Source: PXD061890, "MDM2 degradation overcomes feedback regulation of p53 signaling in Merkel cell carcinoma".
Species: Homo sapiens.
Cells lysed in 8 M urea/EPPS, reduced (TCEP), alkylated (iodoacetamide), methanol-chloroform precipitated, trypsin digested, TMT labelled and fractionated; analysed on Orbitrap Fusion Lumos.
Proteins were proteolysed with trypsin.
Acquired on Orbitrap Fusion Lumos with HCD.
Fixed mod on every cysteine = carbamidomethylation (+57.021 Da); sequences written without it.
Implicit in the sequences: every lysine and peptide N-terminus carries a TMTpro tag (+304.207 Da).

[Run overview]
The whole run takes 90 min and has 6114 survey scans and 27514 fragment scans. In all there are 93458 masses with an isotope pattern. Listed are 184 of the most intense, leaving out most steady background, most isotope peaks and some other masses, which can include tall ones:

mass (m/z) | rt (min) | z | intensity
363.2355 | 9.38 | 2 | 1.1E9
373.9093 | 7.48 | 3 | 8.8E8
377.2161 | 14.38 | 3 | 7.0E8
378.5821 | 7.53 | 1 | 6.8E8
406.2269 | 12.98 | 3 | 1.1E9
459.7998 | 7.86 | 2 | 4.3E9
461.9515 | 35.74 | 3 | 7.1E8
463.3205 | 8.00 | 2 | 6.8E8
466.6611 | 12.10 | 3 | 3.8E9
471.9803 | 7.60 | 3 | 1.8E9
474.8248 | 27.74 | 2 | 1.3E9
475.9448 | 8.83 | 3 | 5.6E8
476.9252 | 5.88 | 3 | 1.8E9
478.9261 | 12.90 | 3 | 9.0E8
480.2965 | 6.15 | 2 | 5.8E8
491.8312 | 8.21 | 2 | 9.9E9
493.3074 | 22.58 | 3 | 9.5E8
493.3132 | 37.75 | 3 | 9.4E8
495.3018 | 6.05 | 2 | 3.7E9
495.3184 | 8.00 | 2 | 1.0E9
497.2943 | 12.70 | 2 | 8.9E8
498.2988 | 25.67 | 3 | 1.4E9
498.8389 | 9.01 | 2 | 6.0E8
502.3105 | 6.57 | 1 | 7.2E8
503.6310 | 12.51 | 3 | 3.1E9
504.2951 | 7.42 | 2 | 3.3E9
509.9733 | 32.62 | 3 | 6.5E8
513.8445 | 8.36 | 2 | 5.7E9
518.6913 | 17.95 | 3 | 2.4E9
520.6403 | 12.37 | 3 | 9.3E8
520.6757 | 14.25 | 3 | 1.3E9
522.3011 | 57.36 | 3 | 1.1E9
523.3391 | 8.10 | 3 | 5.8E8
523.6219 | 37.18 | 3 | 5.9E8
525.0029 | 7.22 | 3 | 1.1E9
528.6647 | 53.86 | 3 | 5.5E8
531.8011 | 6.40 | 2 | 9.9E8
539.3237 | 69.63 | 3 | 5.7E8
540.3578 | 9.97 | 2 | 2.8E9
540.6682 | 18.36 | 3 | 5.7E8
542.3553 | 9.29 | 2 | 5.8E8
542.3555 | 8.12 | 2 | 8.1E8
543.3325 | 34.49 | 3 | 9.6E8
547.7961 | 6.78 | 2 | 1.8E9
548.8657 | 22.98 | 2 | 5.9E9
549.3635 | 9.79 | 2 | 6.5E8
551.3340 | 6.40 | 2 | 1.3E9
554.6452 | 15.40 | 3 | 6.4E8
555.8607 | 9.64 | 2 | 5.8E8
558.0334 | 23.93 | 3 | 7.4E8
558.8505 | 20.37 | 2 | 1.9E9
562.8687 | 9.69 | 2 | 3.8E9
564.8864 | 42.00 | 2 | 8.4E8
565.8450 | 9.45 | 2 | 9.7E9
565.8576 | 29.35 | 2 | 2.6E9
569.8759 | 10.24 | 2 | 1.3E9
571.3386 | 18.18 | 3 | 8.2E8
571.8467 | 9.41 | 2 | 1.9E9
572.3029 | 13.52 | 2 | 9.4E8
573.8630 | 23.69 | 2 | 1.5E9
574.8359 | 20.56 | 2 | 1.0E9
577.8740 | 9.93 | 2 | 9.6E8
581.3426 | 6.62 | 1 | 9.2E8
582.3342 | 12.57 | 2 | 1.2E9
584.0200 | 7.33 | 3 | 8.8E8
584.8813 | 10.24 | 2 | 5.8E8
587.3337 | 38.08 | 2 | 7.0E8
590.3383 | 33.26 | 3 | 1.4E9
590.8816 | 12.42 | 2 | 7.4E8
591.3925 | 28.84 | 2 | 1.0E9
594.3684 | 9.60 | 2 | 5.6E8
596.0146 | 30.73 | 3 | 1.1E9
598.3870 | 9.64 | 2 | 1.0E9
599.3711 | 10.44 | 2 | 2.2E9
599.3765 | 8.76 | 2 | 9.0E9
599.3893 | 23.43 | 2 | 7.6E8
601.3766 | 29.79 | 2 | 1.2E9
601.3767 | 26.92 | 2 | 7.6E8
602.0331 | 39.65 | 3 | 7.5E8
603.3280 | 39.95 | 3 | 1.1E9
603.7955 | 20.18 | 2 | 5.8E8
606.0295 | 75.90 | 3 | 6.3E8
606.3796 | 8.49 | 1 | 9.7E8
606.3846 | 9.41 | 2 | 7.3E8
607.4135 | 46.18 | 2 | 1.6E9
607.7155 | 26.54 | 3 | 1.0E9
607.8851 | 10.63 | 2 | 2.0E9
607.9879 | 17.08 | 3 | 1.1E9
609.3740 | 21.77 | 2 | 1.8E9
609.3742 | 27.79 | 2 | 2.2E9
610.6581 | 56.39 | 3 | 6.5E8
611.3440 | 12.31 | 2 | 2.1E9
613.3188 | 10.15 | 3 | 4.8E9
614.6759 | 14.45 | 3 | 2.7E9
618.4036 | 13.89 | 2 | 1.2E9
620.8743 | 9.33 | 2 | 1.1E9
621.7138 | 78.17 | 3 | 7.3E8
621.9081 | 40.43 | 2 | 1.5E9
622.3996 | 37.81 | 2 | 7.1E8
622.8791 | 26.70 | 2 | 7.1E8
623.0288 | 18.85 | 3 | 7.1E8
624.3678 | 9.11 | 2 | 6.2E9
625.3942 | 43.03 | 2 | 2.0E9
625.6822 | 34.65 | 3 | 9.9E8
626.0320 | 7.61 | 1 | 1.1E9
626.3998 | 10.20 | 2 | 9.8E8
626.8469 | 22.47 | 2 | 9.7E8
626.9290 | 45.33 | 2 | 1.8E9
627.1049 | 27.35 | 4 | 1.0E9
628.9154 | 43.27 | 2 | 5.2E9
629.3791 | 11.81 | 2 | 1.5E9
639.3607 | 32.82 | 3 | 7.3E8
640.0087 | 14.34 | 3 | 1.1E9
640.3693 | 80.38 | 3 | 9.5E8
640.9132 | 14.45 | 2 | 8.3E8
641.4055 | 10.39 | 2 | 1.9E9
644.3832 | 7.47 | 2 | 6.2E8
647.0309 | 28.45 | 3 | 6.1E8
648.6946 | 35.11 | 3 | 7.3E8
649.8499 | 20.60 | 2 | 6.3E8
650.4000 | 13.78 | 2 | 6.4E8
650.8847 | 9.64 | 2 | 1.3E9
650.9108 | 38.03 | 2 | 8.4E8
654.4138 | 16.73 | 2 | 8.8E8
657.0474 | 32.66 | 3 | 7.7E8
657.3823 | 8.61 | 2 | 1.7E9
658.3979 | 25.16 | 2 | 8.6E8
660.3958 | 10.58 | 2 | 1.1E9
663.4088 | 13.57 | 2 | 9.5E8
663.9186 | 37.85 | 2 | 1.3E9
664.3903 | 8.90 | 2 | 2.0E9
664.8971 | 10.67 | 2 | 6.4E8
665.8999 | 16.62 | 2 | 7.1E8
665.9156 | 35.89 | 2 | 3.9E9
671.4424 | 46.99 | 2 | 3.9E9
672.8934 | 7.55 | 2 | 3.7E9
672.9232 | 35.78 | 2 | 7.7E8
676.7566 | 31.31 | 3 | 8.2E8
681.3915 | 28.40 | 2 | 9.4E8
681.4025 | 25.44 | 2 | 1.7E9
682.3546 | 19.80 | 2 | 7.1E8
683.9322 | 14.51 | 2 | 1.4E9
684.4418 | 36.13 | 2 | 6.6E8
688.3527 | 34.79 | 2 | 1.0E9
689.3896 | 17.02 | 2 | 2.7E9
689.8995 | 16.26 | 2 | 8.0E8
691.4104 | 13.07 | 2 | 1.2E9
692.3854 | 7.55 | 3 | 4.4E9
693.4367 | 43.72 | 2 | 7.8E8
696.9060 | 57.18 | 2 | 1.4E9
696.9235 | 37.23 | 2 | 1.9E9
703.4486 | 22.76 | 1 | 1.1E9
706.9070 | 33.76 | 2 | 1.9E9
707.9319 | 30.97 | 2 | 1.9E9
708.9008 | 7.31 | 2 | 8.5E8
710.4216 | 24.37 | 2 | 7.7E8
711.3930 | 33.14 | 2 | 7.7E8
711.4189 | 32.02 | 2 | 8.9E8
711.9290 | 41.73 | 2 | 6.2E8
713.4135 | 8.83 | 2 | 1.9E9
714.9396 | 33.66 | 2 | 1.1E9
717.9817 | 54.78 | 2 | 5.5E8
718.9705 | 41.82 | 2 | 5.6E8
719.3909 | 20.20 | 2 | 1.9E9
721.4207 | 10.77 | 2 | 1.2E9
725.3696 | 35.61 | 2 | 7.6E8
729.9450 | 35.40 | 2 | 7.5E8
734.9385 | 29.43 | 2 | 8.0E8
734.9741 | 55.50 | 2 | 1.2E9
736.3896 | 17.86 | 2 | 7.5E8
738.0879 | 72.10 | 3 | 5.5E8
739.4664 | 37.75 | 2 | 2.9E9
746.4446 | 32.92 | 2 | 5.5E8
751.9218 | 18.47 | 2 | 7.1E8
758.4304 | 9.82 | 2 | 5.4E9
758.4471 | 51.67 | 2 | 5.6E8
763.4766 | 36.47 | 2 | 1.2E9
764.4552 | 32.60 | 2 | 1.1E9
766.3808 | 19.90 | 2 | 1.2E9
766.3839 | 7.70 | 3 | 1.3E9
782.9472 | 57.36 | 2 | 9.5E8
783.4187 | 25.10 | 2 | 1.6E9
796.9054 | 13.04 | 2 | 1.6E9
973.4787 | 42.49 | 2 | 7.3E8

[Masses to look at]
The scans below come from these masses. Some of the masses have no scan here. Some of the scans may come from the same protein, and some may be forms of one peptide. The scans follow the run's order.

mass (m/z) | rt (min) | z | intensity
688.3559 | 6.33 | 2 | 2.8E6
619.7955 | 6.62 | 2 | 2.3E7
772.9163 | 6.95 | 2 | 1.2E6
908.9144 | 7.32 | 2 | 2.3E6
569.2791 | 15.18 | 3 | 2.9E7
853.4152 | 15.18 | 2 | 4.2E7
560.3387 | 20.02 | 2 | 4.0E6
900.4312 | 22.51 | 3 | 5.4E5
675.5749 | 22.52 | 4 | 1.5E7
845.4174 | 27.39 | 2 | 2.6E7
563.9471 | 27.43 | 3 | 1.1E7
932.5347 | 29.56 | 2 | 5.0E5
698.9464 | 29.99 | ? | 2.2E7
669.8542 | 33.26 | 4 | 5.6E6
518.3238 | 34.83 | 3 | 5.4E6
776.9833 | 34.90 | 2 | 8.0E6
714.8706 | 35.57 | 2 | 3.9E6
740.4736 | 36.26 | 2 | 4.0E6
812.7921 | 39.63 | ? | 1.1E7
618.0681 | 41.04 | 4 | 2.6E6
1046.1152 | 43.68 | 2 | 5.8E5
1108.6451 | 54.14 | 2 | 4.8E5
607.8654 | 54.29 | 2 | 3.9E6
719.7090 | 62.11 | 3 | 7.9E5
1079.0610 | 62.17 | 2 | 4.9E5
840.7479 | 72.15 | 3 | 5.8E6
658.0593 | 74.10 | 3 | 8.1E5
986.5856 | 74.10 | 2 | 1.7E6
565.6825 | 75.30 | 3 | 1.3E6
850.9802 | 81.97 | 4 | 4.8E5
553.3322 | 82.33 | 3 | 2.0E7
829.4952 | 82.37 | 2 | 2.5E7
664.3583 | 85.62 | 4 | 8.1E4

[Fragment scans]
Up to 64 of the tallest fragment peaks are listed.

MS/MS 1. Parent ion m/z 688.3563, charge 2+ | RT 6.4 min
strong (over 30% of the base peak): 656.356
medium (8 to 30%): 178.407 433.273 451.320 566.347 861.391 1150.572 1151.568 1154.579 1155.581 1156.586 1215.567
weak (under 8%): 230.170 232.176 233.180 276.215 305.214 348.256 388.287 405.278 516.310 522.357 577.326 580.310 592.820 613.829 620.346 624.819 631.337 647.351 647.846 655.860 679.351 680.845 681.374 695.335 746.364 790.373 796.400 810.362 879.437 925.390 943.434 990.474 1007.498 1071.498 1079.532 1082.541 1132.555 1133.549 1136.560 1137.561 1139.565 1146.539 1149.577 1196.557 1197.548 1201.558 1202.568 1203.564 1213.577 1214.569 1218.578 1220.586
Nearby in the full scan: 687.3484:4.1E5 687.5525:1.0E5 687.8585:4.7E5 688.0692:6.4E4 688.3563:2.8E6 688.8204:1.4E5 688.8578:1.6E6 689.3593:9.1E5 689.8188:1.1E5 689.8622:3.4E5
Top hit: GMSDDDK
Chance of being right: 55%
Protein: Conserved oligomeric Golgi complex subunit 2 (COG2, Q14746), if the peptide is right
Fragment ions:
305.214 intact tag
451.320 y1
566.347 y2
580.310 b3
679.351 precursor-H2O^2+
681.374 y3
695.335 b4
796.400 y4
810.362 b5
925.390 b6

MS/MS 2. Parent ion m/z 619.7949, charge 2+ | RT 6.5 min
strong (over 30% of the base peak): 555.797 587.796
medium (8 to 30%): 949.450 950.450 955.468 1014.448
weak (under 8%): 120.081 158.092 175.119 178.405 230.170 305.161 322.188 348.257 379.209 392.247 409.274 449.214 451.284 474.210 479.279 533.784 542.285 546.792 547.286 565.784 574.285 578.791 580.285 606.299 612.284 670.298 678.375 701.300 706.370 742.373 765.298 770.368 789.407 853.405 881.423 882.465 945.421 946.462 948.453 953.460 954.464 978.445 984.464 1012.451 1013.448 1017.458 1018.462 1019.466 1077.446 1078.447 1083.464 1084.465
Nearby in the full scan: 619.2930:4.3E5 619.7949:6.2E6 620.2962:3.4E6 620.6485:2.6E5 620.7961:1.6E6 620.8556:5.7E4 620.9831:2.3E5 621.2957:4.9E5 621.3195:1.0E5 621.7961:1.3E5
Top hit: SSM(+15.99)GSM(+15.99)FR
Chance of being right: 90%
Protein: Protein PRRC2B (PRRC2B, Q5JSZ5)
Fragment ions:
120.081 imm F
158.092 y1-NH3
175.119 y1
305.161 y2-NH3
322.188 y2
392.247 b1
451.284 a2
479.279 b2
587.796 precursor-CH4SO^2+
706.370 b5-CH4SO
742.373 a5
770.368 b5
853.405 b6-CH4SO

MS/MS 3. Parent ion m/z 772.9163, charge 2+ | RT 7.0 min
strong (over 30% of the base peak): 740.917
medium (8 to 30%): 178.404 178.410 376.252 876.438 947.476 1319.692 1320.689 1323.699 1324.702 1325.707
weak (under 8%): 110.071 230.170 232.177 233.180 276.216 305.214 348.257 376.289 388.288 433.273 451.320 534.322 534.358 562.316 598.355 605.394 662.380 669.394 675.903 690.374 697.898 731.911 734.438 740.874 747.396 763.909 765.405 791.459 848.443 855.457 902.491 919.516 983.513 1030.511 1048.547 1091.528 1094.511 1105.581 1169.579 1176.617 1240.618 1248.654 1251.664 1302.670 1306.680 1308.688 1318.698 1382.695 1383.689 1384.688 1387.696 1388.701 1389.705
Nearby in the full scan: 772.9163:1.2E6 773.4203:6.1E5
Top hit: AGEQGEAM(+15.99)K
Chance of being right: 99%
Protein: Protein PRRC2B (PRRC2B, Q5JSZ5)
Fragment ions:
305.214 intact tag
348.257 a1
376.252 b1
433.273 b2
451.320 y1
534.322 a3
534.358 y2-CH4SO
562.316 b3
598.355 y2
605.394 y3-CH4SO
662.380 a4
669.394 y3
690.374 b4
734.438 y4-CH4SO
740.917 precursor-CH4SO^2+
747.396 b5
763.909 precursor-H2O^2+
791.459 y5-CH4SO
848.443 a6
855.457 y5
876.438 b6
919.516 y6-CH4SO
947.476 b7
983.513 y6
1030.511 b8-CH4SO
1094.511 b8
1105.581 y8-CH4SO
1169.579 y8

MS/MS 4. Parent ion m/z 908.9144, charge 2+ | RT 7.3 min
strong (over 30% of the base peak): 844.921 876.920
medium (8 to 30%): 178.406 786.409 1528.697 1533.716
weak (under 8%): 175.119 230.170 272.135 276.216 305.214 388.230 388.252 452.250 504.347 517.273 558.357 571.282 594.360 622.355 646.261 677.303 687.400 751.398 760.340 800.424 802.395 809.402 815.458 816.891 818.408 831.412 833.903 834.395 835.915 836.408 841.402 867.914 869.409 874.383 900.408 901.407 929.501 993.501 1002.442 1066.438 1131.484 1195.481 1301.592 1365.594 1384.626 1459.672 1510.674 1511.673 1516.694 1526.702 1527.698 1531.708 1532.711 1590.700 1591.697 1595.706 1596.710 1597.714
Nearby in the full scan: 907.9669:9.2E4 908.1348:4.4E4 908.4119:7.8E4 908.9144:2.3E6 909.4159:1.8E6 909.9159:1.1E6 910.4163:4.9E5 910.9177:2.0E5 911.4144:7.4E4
Top hit: M(+15.99)GIEQNM(+15.99)CEVNR
Chance of being right: 90%
Protein: Serine-protein kinase ATM (ATM, Q13315)
Fragment ions:
175.119 y1
272.135 y2-NH3
305.214 intact tag
388.230 y3
452.250 b1
517.273 y4
558.357 b3-CH4SO
594.360 a3
622.355 b3
677.303 y5
687.400 b4-CH4SO
751.398 b4
760.340 y6-CH4SO
815.458 b5-CH4SO
874.383 y7-CH4SO
876.920 precursor-CH4SO^2+
900.408 precursor-NH3^2+
929.501 b6-CH4SO
993.501 b6
1002.442 y8-CH4SO
1066.438 y8
1131.484 y9-CH4SO
1195.481 y9
1301.592 y11-CH4SO
1365.594 y11
1510.674 b10-H2O
1511.673 b10-H2O iso1

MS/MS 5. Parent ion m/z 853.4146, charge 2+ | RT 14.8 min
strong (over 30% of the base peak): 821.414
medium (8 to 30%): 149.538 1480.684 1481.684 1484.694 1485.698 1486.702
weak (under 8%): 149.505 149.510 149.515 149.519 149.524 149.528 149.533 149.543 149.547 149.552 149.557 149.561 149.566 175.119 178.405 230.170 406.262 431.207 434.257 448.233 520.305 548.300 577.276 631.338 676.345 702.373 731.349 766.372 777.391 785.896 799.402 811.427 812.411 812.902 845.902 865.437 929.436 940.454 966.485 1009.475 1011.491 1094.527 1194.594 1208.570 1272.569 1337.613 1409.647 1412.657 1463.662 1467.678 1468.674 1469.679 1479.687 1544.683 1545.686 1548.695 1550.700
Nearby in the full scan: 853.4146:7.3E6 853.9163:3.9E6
Top hit: ENM(+15.99)AYTVECLR
Chance of being right: 90%
Protein: Cytochrome b-c1 complex subunit 2, mitochondrial (UQCRC2, P22695)
Fragment ions:
175.119 y1
406.262 a1
431.207 y3-NH3
434.257 b1
448.233 y3
520.305 a2
548.300 b2
577.276 y4
631.338 b3-CH4SO
676.345 y5
702.373 b4-CH4SO
766.372 b4
777.391 y6
821.414 precursor-CH4SO^2+
865.437 b5-CH4SO
929.436 b5
940.454 y7
966.485 b6-CH4SO
1011.491 y8
1094.527 y9-CH4SO
1194.594 b8-CH4SO
1208.570 y10-CH4SO
1272.569 y10

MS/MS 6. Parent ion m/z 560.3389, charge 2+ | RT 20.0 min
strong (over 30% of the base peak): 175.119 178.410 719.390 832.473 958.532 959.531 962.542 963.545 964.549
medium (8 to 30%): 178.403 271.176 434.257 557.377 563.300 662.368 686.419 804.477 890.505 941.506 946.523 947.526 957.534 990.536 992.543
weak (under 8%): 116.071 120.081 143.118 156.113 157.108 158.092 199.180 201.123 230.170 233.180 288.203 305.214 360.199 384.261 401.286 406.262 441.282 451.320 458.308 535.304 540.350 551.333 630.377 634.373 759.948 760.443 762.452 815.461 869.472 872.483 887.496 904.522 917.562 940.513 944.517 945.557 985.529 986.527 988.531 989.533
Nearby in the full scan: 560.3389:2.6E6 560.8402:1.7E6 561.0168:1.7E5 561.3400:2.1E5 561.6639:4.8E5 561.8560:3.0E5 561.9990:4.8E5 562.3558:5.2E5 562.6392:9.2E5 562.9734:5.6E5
Top hit: EEVGLLR
Chance of being right: 99%
Protein: Serine-protein kinase ATM (ATM, Q13315)
Fragment ions:
157.108 y1-H2O
158.092 y1-NH3
175.119 y1
271.176 y2-NH3
288.203 y2
305.214 intact tag
384.261 y3-NH3
401.286 y3
406.262 a1
434.257 b1
441.282 y4-NH3
458.308 y4
535.304 a2
540.350 y5-NH3
551.333 precursor-H2O^2+
557.377 y5
563.300 b2
634.373 a3
662.368 b3
686.419 y6
719.390 b4
804.477 a5
832.473 b5
917.562 a6
945.557 b6

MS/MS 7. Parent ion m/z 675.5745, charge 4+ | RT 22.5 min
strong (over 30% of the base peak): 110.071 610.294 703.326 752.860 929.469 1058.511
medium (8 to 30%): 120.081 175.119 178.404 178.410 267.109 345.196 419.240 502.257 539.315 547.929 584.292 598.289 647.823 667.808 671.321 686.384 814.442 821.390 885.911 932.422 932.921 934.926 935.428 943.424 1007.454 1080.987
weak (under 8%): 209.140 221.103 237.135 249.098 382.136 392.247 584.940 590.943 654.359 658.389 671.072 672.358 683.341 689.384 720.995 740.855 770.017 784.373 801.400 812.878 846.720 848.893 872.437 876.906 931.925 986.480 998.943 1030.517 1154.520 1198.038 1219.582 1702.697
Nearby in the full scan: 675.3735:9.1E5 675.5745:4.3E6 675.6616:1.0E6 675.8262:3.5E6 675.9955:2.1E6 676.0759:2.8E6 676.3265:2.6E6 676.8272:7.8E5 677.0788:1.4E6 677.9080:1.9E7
Top hit: SFFQDEHVADSENAENRPFR
Chance of being right: 99%
Protein: Protein PRRC2B (PRRC2B, Q5JSZ5)
Fragment ions:
110.071 imm H
120.081 imm F
175.119 y1
209.140 internal HV-CO
237.135 internal HV
249.098 internal EH-H2O
267.109 internal EH
345.196 y5^2+
382.136 internal DEH
392.247 b1
419.240 y3
502.257 y8^2+
539.315 b2
547.929 y14^3+
590.943 y15^3+
598.289 b7^2+
610.294 y10^2+
647.823 b8^2+
658.389 a3
667.808 y11^2+
671.072 precursor-H2O^4+
671.321 precursor-NH3^4+
672.358 y5-NH3
683.341 b9^2+
686.384 b3
689.384 y5
703.326 y12^2+
720.995 y18^3+
740.855 b10^2+
752.860 y13^2+
770.017 y19^3+
784.373 b11^2+
801.400 y6-NH3
812.878 y14-NH3^2+
814.442 b4
821.390 y14^2+
848.893 b12^2+
872.437 y7-NH3
876.906 y15-H2O^2+
885.911 y15^2+
929.469 b5
932.422 b14-H2O^2+
932.921 b14-NH3^2+
943.424 y16^2+
986.480 y8-NH3
998.943 y17-NH3^2+
1007.454 y17^2+
1030.517 a6
1058.511 b6
1080.987 y18^2+
1154.520 y19^2+
1219.582 y10

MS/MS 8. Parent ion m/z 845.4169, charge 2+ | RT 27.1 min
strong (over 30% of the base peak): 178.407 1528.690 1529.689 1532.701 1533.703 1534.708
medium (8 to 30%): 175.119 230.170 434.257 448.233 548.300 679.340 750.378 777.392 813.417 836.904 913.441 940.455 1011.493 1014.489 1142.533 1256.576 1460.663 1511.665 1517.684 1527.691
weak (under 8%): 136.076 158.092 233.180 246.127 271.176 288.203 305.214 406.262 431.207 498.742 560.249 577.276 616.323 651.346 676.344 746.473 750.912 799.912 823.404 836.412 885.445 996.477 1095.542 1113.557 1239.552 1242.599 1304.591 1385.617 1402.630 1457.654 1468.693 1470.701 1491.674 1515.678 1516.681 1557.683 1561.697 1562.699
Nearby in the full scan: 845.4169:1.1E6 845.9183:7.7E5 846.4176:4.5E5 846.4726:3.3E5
Compared with scan 5, this peptide measures about 16.00 Da lighter. The peaks in common include that scan's b2, y1, y3, y4, y5, y6, y7 and y8. Shifted by that mass: scan 5's b4 to 750.378, b5 to 913.441, y10 to 1256.576.
Top hit: ENMAYTVECLR
Chance of being right: 99%
Protein: Cytochrome b-c1 complex subunit 2, mitochondrial (UQCRC2, P22695)
Fragment ions:
136.076 imm Y
158.092 y1-NH3
175.119 y1
271.176 y2-NH3
288.203 y2
305.214 intact tag
406.262 a1
431.207 y3-NH3
434.257 b1
448.233 y3
548.300 b2
560.249 y4-NH3
577.276 y4
651.346 a3
676.344 y5
679.340 b3
750.378 b4
777.392 y6
836.412 precursor-H2O^2+
836.904 precursor-NH3^2+
885.445 a5
913.441 b5
940.455 y7
996.477 b6-H2O
1011.493 y8
1014.489 b6
1095.542 b7-H2O
1113.557 b7
1142.533 y9
1239.552 y10-NH3
1242.599 b8
1256.576 y10
1402.630 b9

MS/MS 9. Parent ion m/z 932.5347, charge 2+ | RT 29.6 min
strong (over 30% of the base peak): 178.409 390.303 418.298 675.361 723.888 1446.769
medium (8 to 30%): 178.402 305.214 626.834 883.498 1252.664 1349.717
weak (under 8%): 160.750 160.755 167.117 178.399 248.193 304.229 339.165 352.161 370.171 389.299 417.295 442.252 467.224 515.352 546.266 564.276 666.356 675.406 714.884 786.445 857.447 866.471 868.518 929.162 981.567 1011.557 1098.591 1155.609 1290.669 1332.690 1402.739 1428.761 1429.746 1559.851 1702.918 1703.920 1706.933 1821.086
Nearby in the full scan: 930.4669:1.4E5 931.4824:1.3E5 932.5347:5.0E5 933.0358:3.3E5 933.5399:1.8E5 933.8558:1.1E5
Top hit: IPPPGSQPPVLNTSR
Chance of being right: 99%
Protein: Protein PRRC2B (PRRC2B, Q5JSZ5)
Fragment ions:
305.214 intact tag
339.165 internal PPGS
370.171 internal PGSQ
390.303 a1
418.298 b1
442.252 y8^2+
467.224 internal PPGSQ
515.352 b2
564.276 internal PPPGSQ
626.834 y12^2+
666.356 y13-H2O^2+
675.361 y13^2+
714.884 y14-H2O^2+
723.888 y14^2+
786.445 y7
866.471 y8-NH3
883.498 y8
981.567 b7
1011.557 y9
1098.591 y10
1155.609 y11
1252.664 y12
1332.690 y13-NH3
1349.717 y13
1428.761 y14-H2O
1429.746 y14-NH3
1446.769 y14

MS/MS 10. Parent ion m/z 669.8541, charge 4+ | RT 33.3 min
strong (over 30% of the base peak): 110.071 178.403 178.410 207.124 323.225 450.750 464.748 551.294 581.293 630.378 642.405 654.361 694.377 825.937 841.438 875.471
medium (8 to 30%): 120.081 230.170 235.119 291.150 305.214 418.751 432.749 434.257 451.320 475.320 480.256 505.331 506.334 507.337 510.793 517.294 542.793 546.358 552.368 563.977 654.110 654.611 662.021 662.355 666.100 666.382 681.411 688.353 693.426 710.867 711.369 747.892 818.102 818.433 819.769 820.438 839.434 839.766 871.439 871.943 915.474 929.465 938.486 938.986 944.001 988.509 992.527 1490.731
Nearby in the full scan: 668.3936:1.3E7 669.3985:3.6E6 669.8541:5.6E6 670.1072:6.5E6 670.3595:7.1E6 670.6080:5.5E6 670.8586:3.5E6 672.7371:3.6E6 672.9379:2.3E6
Top hit: unidentified

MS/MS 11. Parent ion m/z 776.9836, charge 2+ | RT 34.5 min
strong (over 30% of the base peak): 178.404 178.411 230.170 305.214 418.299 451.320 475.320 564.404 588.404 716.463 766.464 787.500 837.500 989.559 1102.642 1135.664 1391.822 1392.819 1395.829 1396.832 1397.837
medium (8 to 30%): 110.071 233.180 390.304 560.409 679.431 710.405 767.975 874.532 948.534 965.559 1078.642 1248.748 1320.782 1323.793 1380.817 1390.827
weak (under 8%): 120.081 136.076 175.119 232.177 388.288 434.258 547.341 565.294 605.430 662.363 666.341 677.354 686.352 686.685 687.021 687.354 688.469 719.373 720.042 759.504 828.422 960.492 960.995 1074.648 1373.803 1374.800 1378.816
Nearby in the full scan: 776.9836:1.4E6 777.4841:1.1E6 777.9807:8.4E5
Top hit: LGLQASDIK
Chance of being right: 99%
Protein: Conserved oligomeric Golgi complex subunit 2 (COG2, Q14746)
Fragment ions:
305.214 intact tag
390.304 a1
418.299 b1
451.320 y1
475.320 b2
560.409 a3
564.404 y2
588.404 b3
679.431 y3
688.469 a4
716.463 b4
759.504 a5
766.464 y4
767.975 precursor-H2O^2+
787.500 b5
837.500 y5
874.532 b6
948.534 y6-NH3
965.559 y6
989.559 b7
1074.648 a8
1078.642 y7
1102.642 b8
1135.664 y8

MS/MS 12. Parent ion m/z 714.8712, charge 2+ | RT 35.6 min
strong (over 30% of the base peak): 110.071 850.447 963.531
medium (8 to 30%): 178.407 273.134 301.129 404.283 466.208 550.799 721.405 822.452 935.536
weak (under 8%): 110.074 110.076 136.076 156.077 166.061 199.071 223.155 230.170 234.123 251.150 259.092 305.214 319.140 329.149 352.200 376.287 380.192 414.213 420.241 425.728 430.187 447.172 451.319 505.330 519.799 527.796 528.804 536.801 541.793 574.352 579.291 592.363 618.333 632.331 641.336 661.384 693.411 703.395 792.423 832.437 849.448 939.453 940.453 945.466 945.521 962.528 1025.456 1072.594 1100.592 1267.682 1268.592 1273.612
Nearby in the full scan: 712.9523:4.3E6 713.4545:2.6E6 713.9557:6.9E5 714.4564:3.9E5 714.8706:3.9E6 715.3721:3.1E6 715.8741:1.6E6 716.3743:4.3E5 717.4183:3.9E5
Top hit: VTSEELHYF
Chance of being right: 99%
Protein: Cytochrome b-c1 complex subunit 2, mitochondrial (UQCRC2, P22695)
Fragment ions:
110.071 imm H
136.076 imm Y
223.155 internal LH-CO
251.150 internal LH
259.092 internal EE
273.134 internal HY-CO
301.129 internal HY
305.214 intact tag
329.149 y2
376.287 a1
380.192 internal ELH
404.283 b1
414.213 internal LHY
447.172 internal TSEE
466.208 y3
505.330 b2
541.793 b7-H2O^2+
550.799 b7^2+
574.352 b3-H2O
579.291 y4
592.363 b3
632.331 b8^2+
693.411 a4
703.395 b4-H2O
721.405 b4
822.452 a5
832.437 b5-H2O
850.447 b5
935.536 a6
945.521 b6-H2O
963.531 b6
1025.456 y8
1072.594 a7
1100.592 b7

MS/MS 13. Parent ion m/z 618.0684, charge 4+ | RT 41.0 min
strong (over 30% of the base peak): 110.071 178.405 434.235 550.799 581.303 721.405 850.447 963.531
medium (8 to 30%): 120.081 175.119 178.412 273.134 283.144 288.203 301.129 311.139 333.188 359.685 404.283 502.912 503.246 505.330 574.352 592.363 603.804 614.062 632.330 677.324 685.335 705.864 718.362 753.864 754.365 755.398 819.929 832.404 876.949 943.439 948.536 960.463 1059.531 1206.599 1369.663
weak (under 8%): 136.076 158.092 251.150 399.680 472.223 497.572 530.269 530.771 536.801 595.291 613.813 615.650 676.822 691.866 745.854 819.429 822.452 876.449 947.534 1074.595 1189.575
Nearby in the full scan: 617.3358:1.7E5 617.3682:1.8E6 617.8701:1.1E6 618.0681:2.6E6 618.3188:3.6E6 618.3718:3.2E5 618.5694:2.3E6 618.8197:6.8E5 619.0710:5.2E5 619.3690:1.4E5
Relative to scan 12, the neutral mass is about 1040.52 Da heavier. Recurring here: scan 12's b1, b2, b3, b4, b5, b6, b7^2+ and b8^2+. Shifted by that mass: that scan's y2 to 1369.663 (y11 here).
Top hit: VTSEELHYFVQNHFTSAR
Chance of being right: 99%
Protein: Cytochrome b-c1 complex subunit 2, mitochondrial (UQCRC2, P22695)
Fragment ions:
110.071 imm H
120.081 imm F
136.076 imm Y
158.092 y1-NH3
175.119 y1
251.150 internal LH
273.134 internal HY-CO
283.144 internal YF-CO
301.129 internal HY
311.139 internal YF
333.188 y3
359.685 y6^2+
404.283 b1
434.235 y4
472.223 y8-NH3^2+
502.912 y12^3+
503.246 y12^3+ iso1
505.330 b2
530.269 y9^2+
550.799 b7^2+
574.352 b3-H2O
581.303 y5
592.363 b3
595.291 y10-NH3^2+
603.804 y10^2+
613.813 precursor-NH3^4+
614.062 precursor-NH3^4+ iso1
632.330 b8^2+
676.822 y11-NH3^2+
677.324 y11-NH3^2+ iso1
685.335 y11^2+
705.864 b9^2+
718.362 y6
721.405 b4
753.864 y12^2+
754.365 y12^2+ iso1
755.398 b10^2+
819.429 b11^2+
819.929 b11^2+ iso1
822.452 a5
832.404 y7
850.447 b5
876.449 b12^2+
876.949 b12^2+ iso1
943.439 y8-NH3
960.463 y8
963.531 b6
1059.531 y9
1189.575 y10-NH3
1206.599 y10
1369.663 y11

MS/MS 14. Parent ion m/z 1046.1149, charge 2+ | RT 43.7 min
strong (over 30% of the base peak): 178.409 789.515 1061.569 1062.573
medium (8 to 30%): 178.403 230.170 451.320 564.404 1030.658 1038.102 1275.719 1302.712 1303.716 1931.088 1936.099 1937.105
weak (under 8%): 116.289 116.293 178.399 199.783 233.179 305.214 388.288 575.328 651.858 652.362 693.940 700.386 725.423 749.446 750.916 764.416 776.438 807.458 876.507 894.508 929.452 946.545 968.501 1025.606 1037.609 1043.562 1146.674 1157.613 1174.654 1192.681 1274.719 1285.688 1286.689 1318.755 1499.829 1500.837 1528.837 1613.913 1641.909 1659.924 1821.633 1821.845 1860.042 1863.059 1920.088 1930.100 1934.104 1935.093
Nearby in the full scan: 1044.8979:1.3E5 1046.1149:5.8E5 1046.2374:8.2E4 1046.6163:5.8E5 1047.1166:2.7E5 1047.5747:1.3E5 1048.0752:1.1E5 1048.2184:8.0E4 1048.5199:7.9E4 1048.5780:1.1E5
Top hit: RWEVADLQPQLK
Chance of being right: 99%
Protein: Cytochrome b-c1 complex subunit 2, mitochondrial (UQCRC2, P22695)
Fragment ions:
305.214 intact tag
451.320 y1
564.404 y2
651.858 b8^2+
700.386 b9^2+
764.416 b10^2+
776.438 b3
789.515 y4
946.545 b5
1030.658 y6
1037.609 precursor-NH3^2+
1043.562 b6-H2O
1061.569 b6
1062.573 b6 iso1
1174.654 b7
1274.719 a8
1285.688 b8-NH3
1286.689 b8-NH3 iso1
1302.712 b8
1303.716 b8 iso1

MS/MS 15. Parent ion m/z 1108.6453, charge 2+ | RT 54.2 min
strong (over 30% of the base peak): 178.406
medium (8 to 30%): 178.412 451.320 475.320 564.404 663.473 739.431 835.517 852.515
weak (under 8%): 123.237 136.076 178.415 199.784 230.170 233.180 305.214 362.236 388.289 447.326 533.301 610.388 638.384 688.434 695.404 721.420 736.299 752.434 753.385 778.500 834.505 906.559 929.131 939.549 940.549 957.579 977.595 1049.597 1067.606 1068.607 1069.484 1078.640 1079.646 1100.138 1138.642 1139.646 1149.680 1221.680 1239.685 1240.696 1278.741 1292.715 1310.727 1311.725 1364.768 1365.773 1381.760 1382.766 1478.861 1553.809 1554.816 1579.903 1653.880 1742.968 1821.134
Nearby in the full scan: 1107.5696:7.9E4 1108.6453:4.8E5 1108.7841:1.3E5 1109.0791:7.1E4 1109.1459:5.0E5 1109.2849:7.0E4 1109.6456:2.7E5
Top hit: GIYTISQATAAGDVIK
Chance of being right: 99%
Protein: Cytochrome b-c1 complex subunit 2, mitochondrial (UQCRC2, P22695)
Fragment ions:
136.076 imm Y
305.214 intact tag
362.236 b1
447.326 a2
451.320 y1
475.320 b2
564.404 y2
610.388 a3
638.384 b3
663.473 y3
721.420 b4-H2O
739.431 b4
778.500 y4
834.505 b5-H2O
835.517 y5
852.515 b5
906.559 y6
939.549 b6
940.549 b6 iso1
977.595 y7
1049.597 b7-H2O
1067.606 b7
1068.607 b7 iso1
1078.640 y8
1079.646 y8 iso1
1100.138 precursor-NH3^2+
1138.642 b8
1139.646 b8 iso1
1149.680 y9
1221.680 b9-H2O
1239.685 b9
1240.696 b9 iso1
1292.715 b10-H2O
1310.727 b10
1311.725 b10 iso1
1364.768 y11
1381.760 b11
1382.766 b11 iso1
1553.809 b13

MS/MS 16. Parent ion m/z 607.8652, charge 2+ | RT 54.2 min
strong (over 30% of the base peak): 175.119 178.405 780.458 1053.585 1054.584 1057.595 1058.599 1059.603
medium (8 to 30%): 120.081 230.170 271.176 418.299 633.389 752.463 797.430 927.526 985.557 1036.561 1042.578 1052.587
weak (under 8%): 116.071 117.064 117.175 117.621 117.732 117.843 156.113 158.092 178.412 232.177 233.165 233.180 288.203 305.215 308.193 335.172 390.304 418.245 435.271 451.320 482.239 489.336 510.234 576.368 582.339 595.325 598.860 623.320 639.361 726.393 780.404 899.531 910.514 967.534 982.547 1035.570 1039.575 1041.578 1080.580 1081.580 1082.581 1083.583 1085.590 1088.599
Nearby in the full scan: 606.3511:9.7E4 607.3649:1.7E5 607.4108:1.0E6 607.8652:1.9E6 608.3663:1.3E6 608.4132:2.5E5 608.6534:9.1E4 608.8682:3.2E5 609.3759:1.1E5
Top hit: IASGFFLR
Chance of being right: 99%
Protein: Serine-protein kinase ATM (ATM, Q13315)
Fragment ions:
120.081 imm F
158.092 y1-NH3
175.119 y1
271.176 y2-NH3
288.203 y2
305.215 intact tag
390.304 a1
418.245 y3-NH3
418.299 b1
435.271 y3
489.336 b2
576.368 b3
582.339 y4
598.860 precursor-H2O^2+
633.389 b4
639.361 y5
726.393 y6
752.463 a5
780.404 y7-NH3
780.458 b5
797.430 y7
899.531 a6
927.526 b6

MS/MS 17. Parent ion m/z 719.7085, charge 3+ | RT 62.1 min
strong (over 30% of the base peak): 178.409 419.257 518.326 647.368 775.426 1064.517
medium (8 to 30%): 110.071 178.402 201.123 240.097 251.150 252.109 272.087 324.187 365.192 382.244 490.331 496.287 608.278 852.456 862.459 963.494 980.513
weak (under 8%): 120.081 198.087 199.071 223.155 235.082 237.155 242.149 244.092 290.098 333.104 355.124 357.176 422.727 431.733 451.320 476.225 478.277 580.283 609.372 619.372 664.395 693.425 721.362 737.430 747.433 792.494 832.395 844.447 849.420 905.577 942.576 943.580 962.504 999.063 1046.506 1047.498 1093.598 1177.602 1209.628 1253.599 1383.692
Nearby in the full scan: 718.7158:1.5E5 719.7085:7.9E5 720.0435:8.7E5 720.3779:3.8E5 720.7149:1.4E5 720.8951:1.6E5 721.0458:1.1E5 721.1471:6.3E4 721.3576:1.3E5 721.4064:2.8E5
Top hit: NVEQSSDLQDQLNHLL
Chance of being right: 99%
Protein: BLOC-1-related complex subunit 7 (BORCS7, Q96B45)
Fragment ions:
110.071 imm H
223.155 internal HL-CO
242.149 internal LQ
244.092 internal QD
251.150 internal HL
252.109 internal NH
272.087 internal SSD-H2O
290.098 internal SSD
357.176 internal VEQ
365.192 internal LNH
382.244 y3
419.257 b1
478.277 y4-H2O
490.331 a2
496.287 y4
518.326 b2
609.372 y5
619.372 a3
647.368 b3
737.430 y6
747.433 a4
775.426 b4
844.447 b5-H2O
852.456 y7
862.459 b5
962.504 y8-H2O
963.494 y8-NH3
980.513 y8
1046.506 b7-H2O
1047.498 b7-NH3
1064.517 b7
1093.598 y9
1177.602 b8

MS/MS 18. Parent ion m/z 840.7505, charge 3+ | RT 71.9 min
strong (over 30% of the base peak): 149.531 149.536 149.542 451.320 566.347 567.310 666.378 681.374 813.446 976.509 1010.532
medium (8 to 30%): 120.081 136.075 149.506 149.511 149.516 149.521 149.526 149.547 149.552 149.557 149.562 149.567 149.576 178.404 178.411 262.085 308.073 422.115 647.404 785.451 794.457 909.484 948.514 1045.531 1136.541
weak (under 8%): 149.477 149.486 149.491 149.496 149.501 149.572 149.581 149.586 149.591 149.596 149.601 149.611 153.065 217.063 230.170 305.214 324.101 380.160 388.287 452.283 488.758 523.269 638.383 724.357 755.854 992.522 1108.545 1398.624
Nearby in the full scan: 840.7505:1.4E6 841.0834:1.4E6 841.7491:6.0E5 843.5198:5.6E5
Top hit: FDVFYCM(+15.99)NITDIDDK
Chance of being right: 99%
Protein: Cysteine--tRNA ligase, cytoplasmic (CARS1, P49589)
Fragment ions:
120.081 imm F
136.075 imm Y
262.085 internal M(+15.99)N
305.214 intact tag
308.073 internal CM(+15.99)
324.101 internal YC
422.115 internal CM(+15.99)N
451.320 y1
452.283 b1
566.347 y2
567.310 b2
638.383 a3
666.378 b3
681.374 y3
785.451 a4
794.457 y4
813.446 b4
909.484 y5
948.514 a5
976.509 b5
992.522 y6-H2O
1010.532 y6
1108.545 a6
1136.541 b6

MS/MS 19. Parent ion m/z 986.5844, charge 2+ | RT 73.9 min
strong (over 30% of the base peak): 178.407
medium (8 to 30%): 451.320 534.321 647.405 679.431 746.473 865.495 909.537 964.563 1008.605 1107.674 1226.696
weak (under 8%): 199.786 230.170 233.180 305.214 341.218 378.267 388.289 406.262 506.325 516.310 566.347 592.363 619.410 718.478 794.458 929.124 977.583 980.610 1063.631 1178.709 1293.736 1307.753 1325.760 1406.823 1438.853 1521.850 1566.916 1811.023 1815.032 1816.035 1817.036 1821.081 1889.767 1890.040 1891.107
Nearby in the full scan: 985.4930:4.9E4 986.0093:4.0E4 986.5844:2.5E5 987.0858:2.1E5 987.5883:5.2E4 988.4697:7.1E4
Top hit: TQLVYVVADLDK
Chance of being right: 99%
Protein: Conserved oligomeric Golgi complex subunit 2 (COG2, Q14746)
Fragment ions:
305.214 intact tag
341.218 internal QLV
378.267 a1
406.262 b1
451.320 y1
506.325 a2
516.310 b2-H2O
534.321 b2
566.347 y2
619.410 a3
647.405 b3
679.431 y3
718.478 a4
746.473 b4
794.458 y4
865.495 y5
909.537 b5
964.563 y6
977.583 precursor-H2O^2+
980.610 a6
1008.605 b6
1063.631 y7
1107.674 b7
1178.709 b8
1226.696 y8
1293.736 b9
1307.753 y9-H2O
1325.760 y9
1406.823 b10
1438.853 y10
1521.850 b11
1566.916 y11

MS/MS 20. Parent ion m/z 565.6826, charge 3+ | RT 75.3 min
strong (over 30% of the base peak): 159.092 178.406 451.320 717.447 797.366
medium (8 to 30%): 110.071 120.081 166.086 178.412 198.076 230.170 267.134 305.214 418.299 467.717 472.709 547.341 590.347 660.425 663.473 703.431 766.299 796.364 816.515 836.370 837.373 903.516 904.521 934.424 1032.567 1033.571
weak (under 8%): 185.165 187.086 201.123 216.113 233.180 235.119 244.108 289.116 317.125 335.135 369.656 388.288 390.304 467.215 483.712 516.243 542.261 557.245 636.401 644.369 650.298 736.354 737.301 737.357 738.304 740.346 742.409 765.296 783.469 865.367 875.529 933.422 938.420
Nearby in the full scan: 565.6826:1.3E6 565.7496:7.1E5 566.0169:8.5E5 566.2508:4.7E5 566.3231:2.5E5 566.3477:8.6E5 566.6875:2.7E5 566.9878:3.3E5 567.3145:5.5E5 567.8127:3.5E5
Top hit: IELGWEVIK
Chance of being right: 99%
Protein: Serine-protein kinase ATM (ATM, Q13315)
Fragment ions:
159.092 imm W
305.214 intact tag
390.304 a1
418.299 b1
451.320 y1
547.341 b2
660.425 b3
663.473 y3
717.447 b4
1032.567 b6

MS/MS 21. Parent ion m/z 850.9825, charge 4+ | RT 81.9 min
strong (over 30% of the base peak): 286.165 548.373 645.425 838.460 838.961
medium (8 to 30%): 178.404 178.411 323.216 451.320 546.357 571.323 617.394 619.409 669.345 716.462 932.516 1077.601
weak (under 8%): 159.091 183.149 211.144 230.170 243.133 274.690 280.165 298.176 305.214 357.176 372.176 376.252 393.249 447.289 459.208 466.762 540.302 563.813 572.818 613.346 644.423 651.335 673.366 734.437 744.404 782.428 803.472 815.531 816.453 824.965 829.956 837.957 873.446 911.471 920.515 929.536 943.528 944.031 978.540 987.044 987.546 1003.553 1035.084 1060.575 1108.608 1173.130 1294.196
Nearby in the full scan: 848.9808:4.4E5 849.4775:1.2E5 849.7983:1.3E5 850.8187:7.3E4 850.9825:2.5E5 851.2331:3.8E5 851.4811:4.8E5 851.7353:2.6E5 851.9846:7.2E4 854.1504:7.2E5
Top hit: no confident match

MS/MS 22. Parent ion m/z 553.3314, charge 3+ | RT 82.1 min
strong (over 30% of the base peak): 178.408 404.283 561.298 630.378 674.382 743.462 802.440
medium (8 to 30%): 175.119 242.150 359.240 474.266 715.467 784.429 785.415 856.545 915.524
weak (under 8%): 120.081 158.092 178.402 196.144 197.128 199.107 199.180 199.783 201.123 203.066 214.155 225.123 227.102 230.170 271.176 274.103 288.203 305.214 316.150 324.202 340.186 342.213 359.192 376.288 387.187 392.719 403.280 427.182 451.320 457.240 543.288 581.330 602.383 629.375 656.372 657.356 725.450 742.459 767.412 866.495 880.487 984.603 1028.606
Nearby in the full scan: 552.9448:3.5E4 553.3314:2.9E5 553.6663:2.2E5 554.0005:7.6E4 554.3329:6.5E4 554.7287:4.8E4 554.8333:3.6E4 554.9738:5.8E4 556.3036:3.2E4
Top hit: VPEILQLSDALR
Chance of being right: 99%
Protein: Cysteine--tRNA ligase, cytoplasmic (CARS1, P49589)
Fragment ions:
158.092 y1-NH3
175.119 y1
199.107 internal PE-CO
201.123 internal LS
203.066 internal SD
214.155 internal LQ-CO
227.102 internal PE
242.150 internal LQ
271.176 y2-NH3
274.103 internal SDA
288.203 y2
305.214 intact tag
316.150 internal LSD
340.186 internal PEI
342.213 y3-NH3
359.240 y3
376.288 a1
387.187 internal LSDA
392.719 y7-H2O^2+
404.283 b1
457.240 y4-NH3
474.266 y4
543.288 y5-H2O
561.298 y5
581.330 internal PEILQ
602.383 a3
630.378 b3
656.372 y6-H2O
657.356 y6-NH3
674.382 y6
715.467 a4
725.450 b4-H2O
743.462 b4
784.429 y7-H2O
785.415 y7-NH3
802.440 y7
856.545 b5
915.524 y8
984.603 b6
1028.606 y9

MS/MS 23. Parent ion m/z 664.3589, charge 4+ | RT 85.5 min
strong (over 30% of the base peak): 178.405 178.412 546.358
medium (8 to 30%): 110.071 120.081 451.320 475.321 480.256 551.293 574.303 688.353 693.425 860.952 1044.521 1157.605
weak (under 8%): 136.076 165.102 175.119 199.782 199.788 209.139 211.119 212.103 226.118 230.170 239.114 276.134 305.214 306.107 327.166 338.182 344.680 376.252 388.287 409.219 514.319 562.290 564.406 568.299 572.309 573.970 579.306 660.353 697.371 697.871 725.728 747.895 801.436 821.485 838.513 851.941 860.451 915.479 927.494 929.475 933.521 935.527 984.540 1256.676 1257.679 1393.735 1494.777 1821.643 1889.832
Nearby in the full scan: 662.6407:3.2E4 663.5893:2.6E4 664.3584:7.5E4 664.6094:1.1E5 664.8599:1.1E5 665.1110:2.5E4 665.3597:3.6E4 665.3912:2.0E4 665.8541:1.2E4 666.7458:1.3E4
Top hit: AVAFQNPQTHVIENLHAAAYR
Chance of being right: 99%
Protein: Cytochrome b-c1 complex subunit 2, mitochondrial (UQCRC2, P22695)
Fragment ions:
110.071 imm H
120.081 imm F
136.076 imm Y
175.119 y1
211.119 internal TH-CO
212.103 internal NP
226.118 internal PQ
239.114 internal TH
276.134 internal FQ
305.214 intact tag
327.166 internal PQT
338.182 y2
344.680 y6^2+
376.252 b1
409.219 y3
475.321 b2
480.256 y4
546.358 b3
551.293 y5
573.970 y15^3+
579.306 y10^2+
688.353 y6
693.425 b4
697.371 y12^2+
697.871 y12^2+ iso1
725.728 b17^3+
747.895 y13^2+
801.436 y7
821.485 b5
851.941 y15-NH3^2+
860.451 y15^2+
860.952 y15^2+ iso1
915.479 y8
927.494 b14^2+
935.527 b6
1044.521 y9
1157.605 y10
1256.676 y11
1257.679 y11 iso1
1393.735 y12
1494.777 y13

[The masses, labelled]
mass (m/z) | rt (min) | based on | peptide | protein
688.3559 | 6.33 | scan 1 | GMSDDDK (uncertain) | COG2, if the peptide is right
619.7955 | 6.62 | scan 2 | SSM(+15.99)GSM(+15.99)FR | PRRC2B
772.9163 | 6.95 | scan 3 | AGEQGEAM(+15.99)K | PRRC2B
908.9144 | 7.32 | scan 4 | M(+15.99)GIEQNM(+15.99)CEVNR | ATM
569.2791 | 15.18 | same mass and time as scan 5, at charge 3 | ENM(+15.99)AYTVECLR | UQCRC2
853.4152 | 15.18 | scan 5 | ENM(+15.99)AYTVECLR | UQCRC2
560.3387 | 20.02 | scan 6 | EEVGLLR | ATM
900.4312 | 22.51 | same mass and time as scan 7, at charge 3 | SFFQDEHVADSENAENRPFR | PRRC2B
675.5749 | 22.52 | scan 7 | SFFQDEHVADSENAENRPFR | PRRC2B
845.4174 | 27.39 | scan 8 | ENMAYTVECLR | UQCRC2
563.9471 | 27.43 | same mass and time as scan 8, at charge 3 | ENMAYTVECLR | UQCRC2
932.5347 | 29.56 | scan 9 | IPPPGSQPPVLNTSR | PRRC2B
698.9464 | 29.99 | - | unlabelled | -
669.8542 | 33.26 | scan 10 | unlabelled | -
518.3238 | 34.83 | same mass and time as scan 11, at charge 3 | LGLQASDIK | COG2
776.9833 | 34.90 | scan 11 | LGLQASDIK | COG2
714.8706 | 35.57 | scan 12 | VTSEELHYF | UQCRC2
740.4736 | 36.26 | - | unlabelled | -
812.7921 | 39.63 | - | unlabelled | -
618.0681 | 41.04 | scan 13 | VTSEELHYFVQNHFTSAR | UQCRC2
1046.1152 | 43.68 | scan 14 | RWEVADLQPQLK | UQCRC2
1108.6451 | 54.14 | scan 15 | GIYTISQATAAGDVIK | UQCRC2
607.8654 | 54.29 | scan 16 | IASGFFLR | ATM
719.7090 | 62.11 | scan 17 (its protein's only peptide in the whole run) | NVEQSSDLQDQLNHLL | BORCS7 (rests on one peptide)
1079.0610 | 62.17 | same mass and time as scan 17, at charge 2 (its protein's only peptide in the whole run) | NVEQSSDLQDQLNHLL | BORCS7 (rests on one peptide)
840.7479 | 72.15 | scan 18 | FDVFYCM(+15.99)NITDIDDK | CARS1
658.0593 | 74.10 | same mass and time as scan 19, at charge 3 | TQLVYVVADLDK | COG2
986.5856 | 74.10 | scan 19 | TQLVYVVADLDK | COG2
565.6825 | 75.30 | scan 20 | IELGWEVIK | ATM
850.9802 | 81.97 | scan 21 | unlabelled | -
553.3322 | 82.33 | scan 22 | VPEILQLSDALR | CARS1
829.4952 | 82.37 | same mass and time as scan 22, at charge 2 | VPEILQLSDALR | CARS1
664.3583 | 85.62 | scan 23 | AVAFQNPQTHVIENLHAAAYR | UQCRC2

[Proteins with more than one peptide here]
- Scans 2, 3, 7 and 9: 4 peptides of Protein PRRC2B (PRRC2B, Q5JSZ5). These scans cover residues 470-477, 1281-1300, 1522-1530 and 2112-2126 of its 2229 residues.
- Scans 4, 6, 16 and 20: 4 peptides of Serine-protein kinase ATM (ATM, Q13315). These scans cover residues 389-397, 557-568, 798-805 and 2422-2428 of its 3056 residues.
- Scans 5, 8, 12, 13, 14, 15 and 23: 6 peptides of Cytochrome b-c1 complex subunit 2, mitochondrial (UQCRC2, P22695). These scans cover residues 117-127, 148-159, 163-183, 200-217 and 337-352 of its 453 residues.
- Scans 11 and 19: 2 peptides of Conserved oligomeric Golgi complex subunit 2 (COG2, Q14746). These scans cover residues 511-522 and 709-717 of its 738 residues. Scan 1 may belong here too.
- Scans 18 and 22: 2 peptides of Cysteine--tRNA ligase, cytoplasmic (CARS1, P49589). These scans cover residues 87-101 and 607-618 of its 748 residues.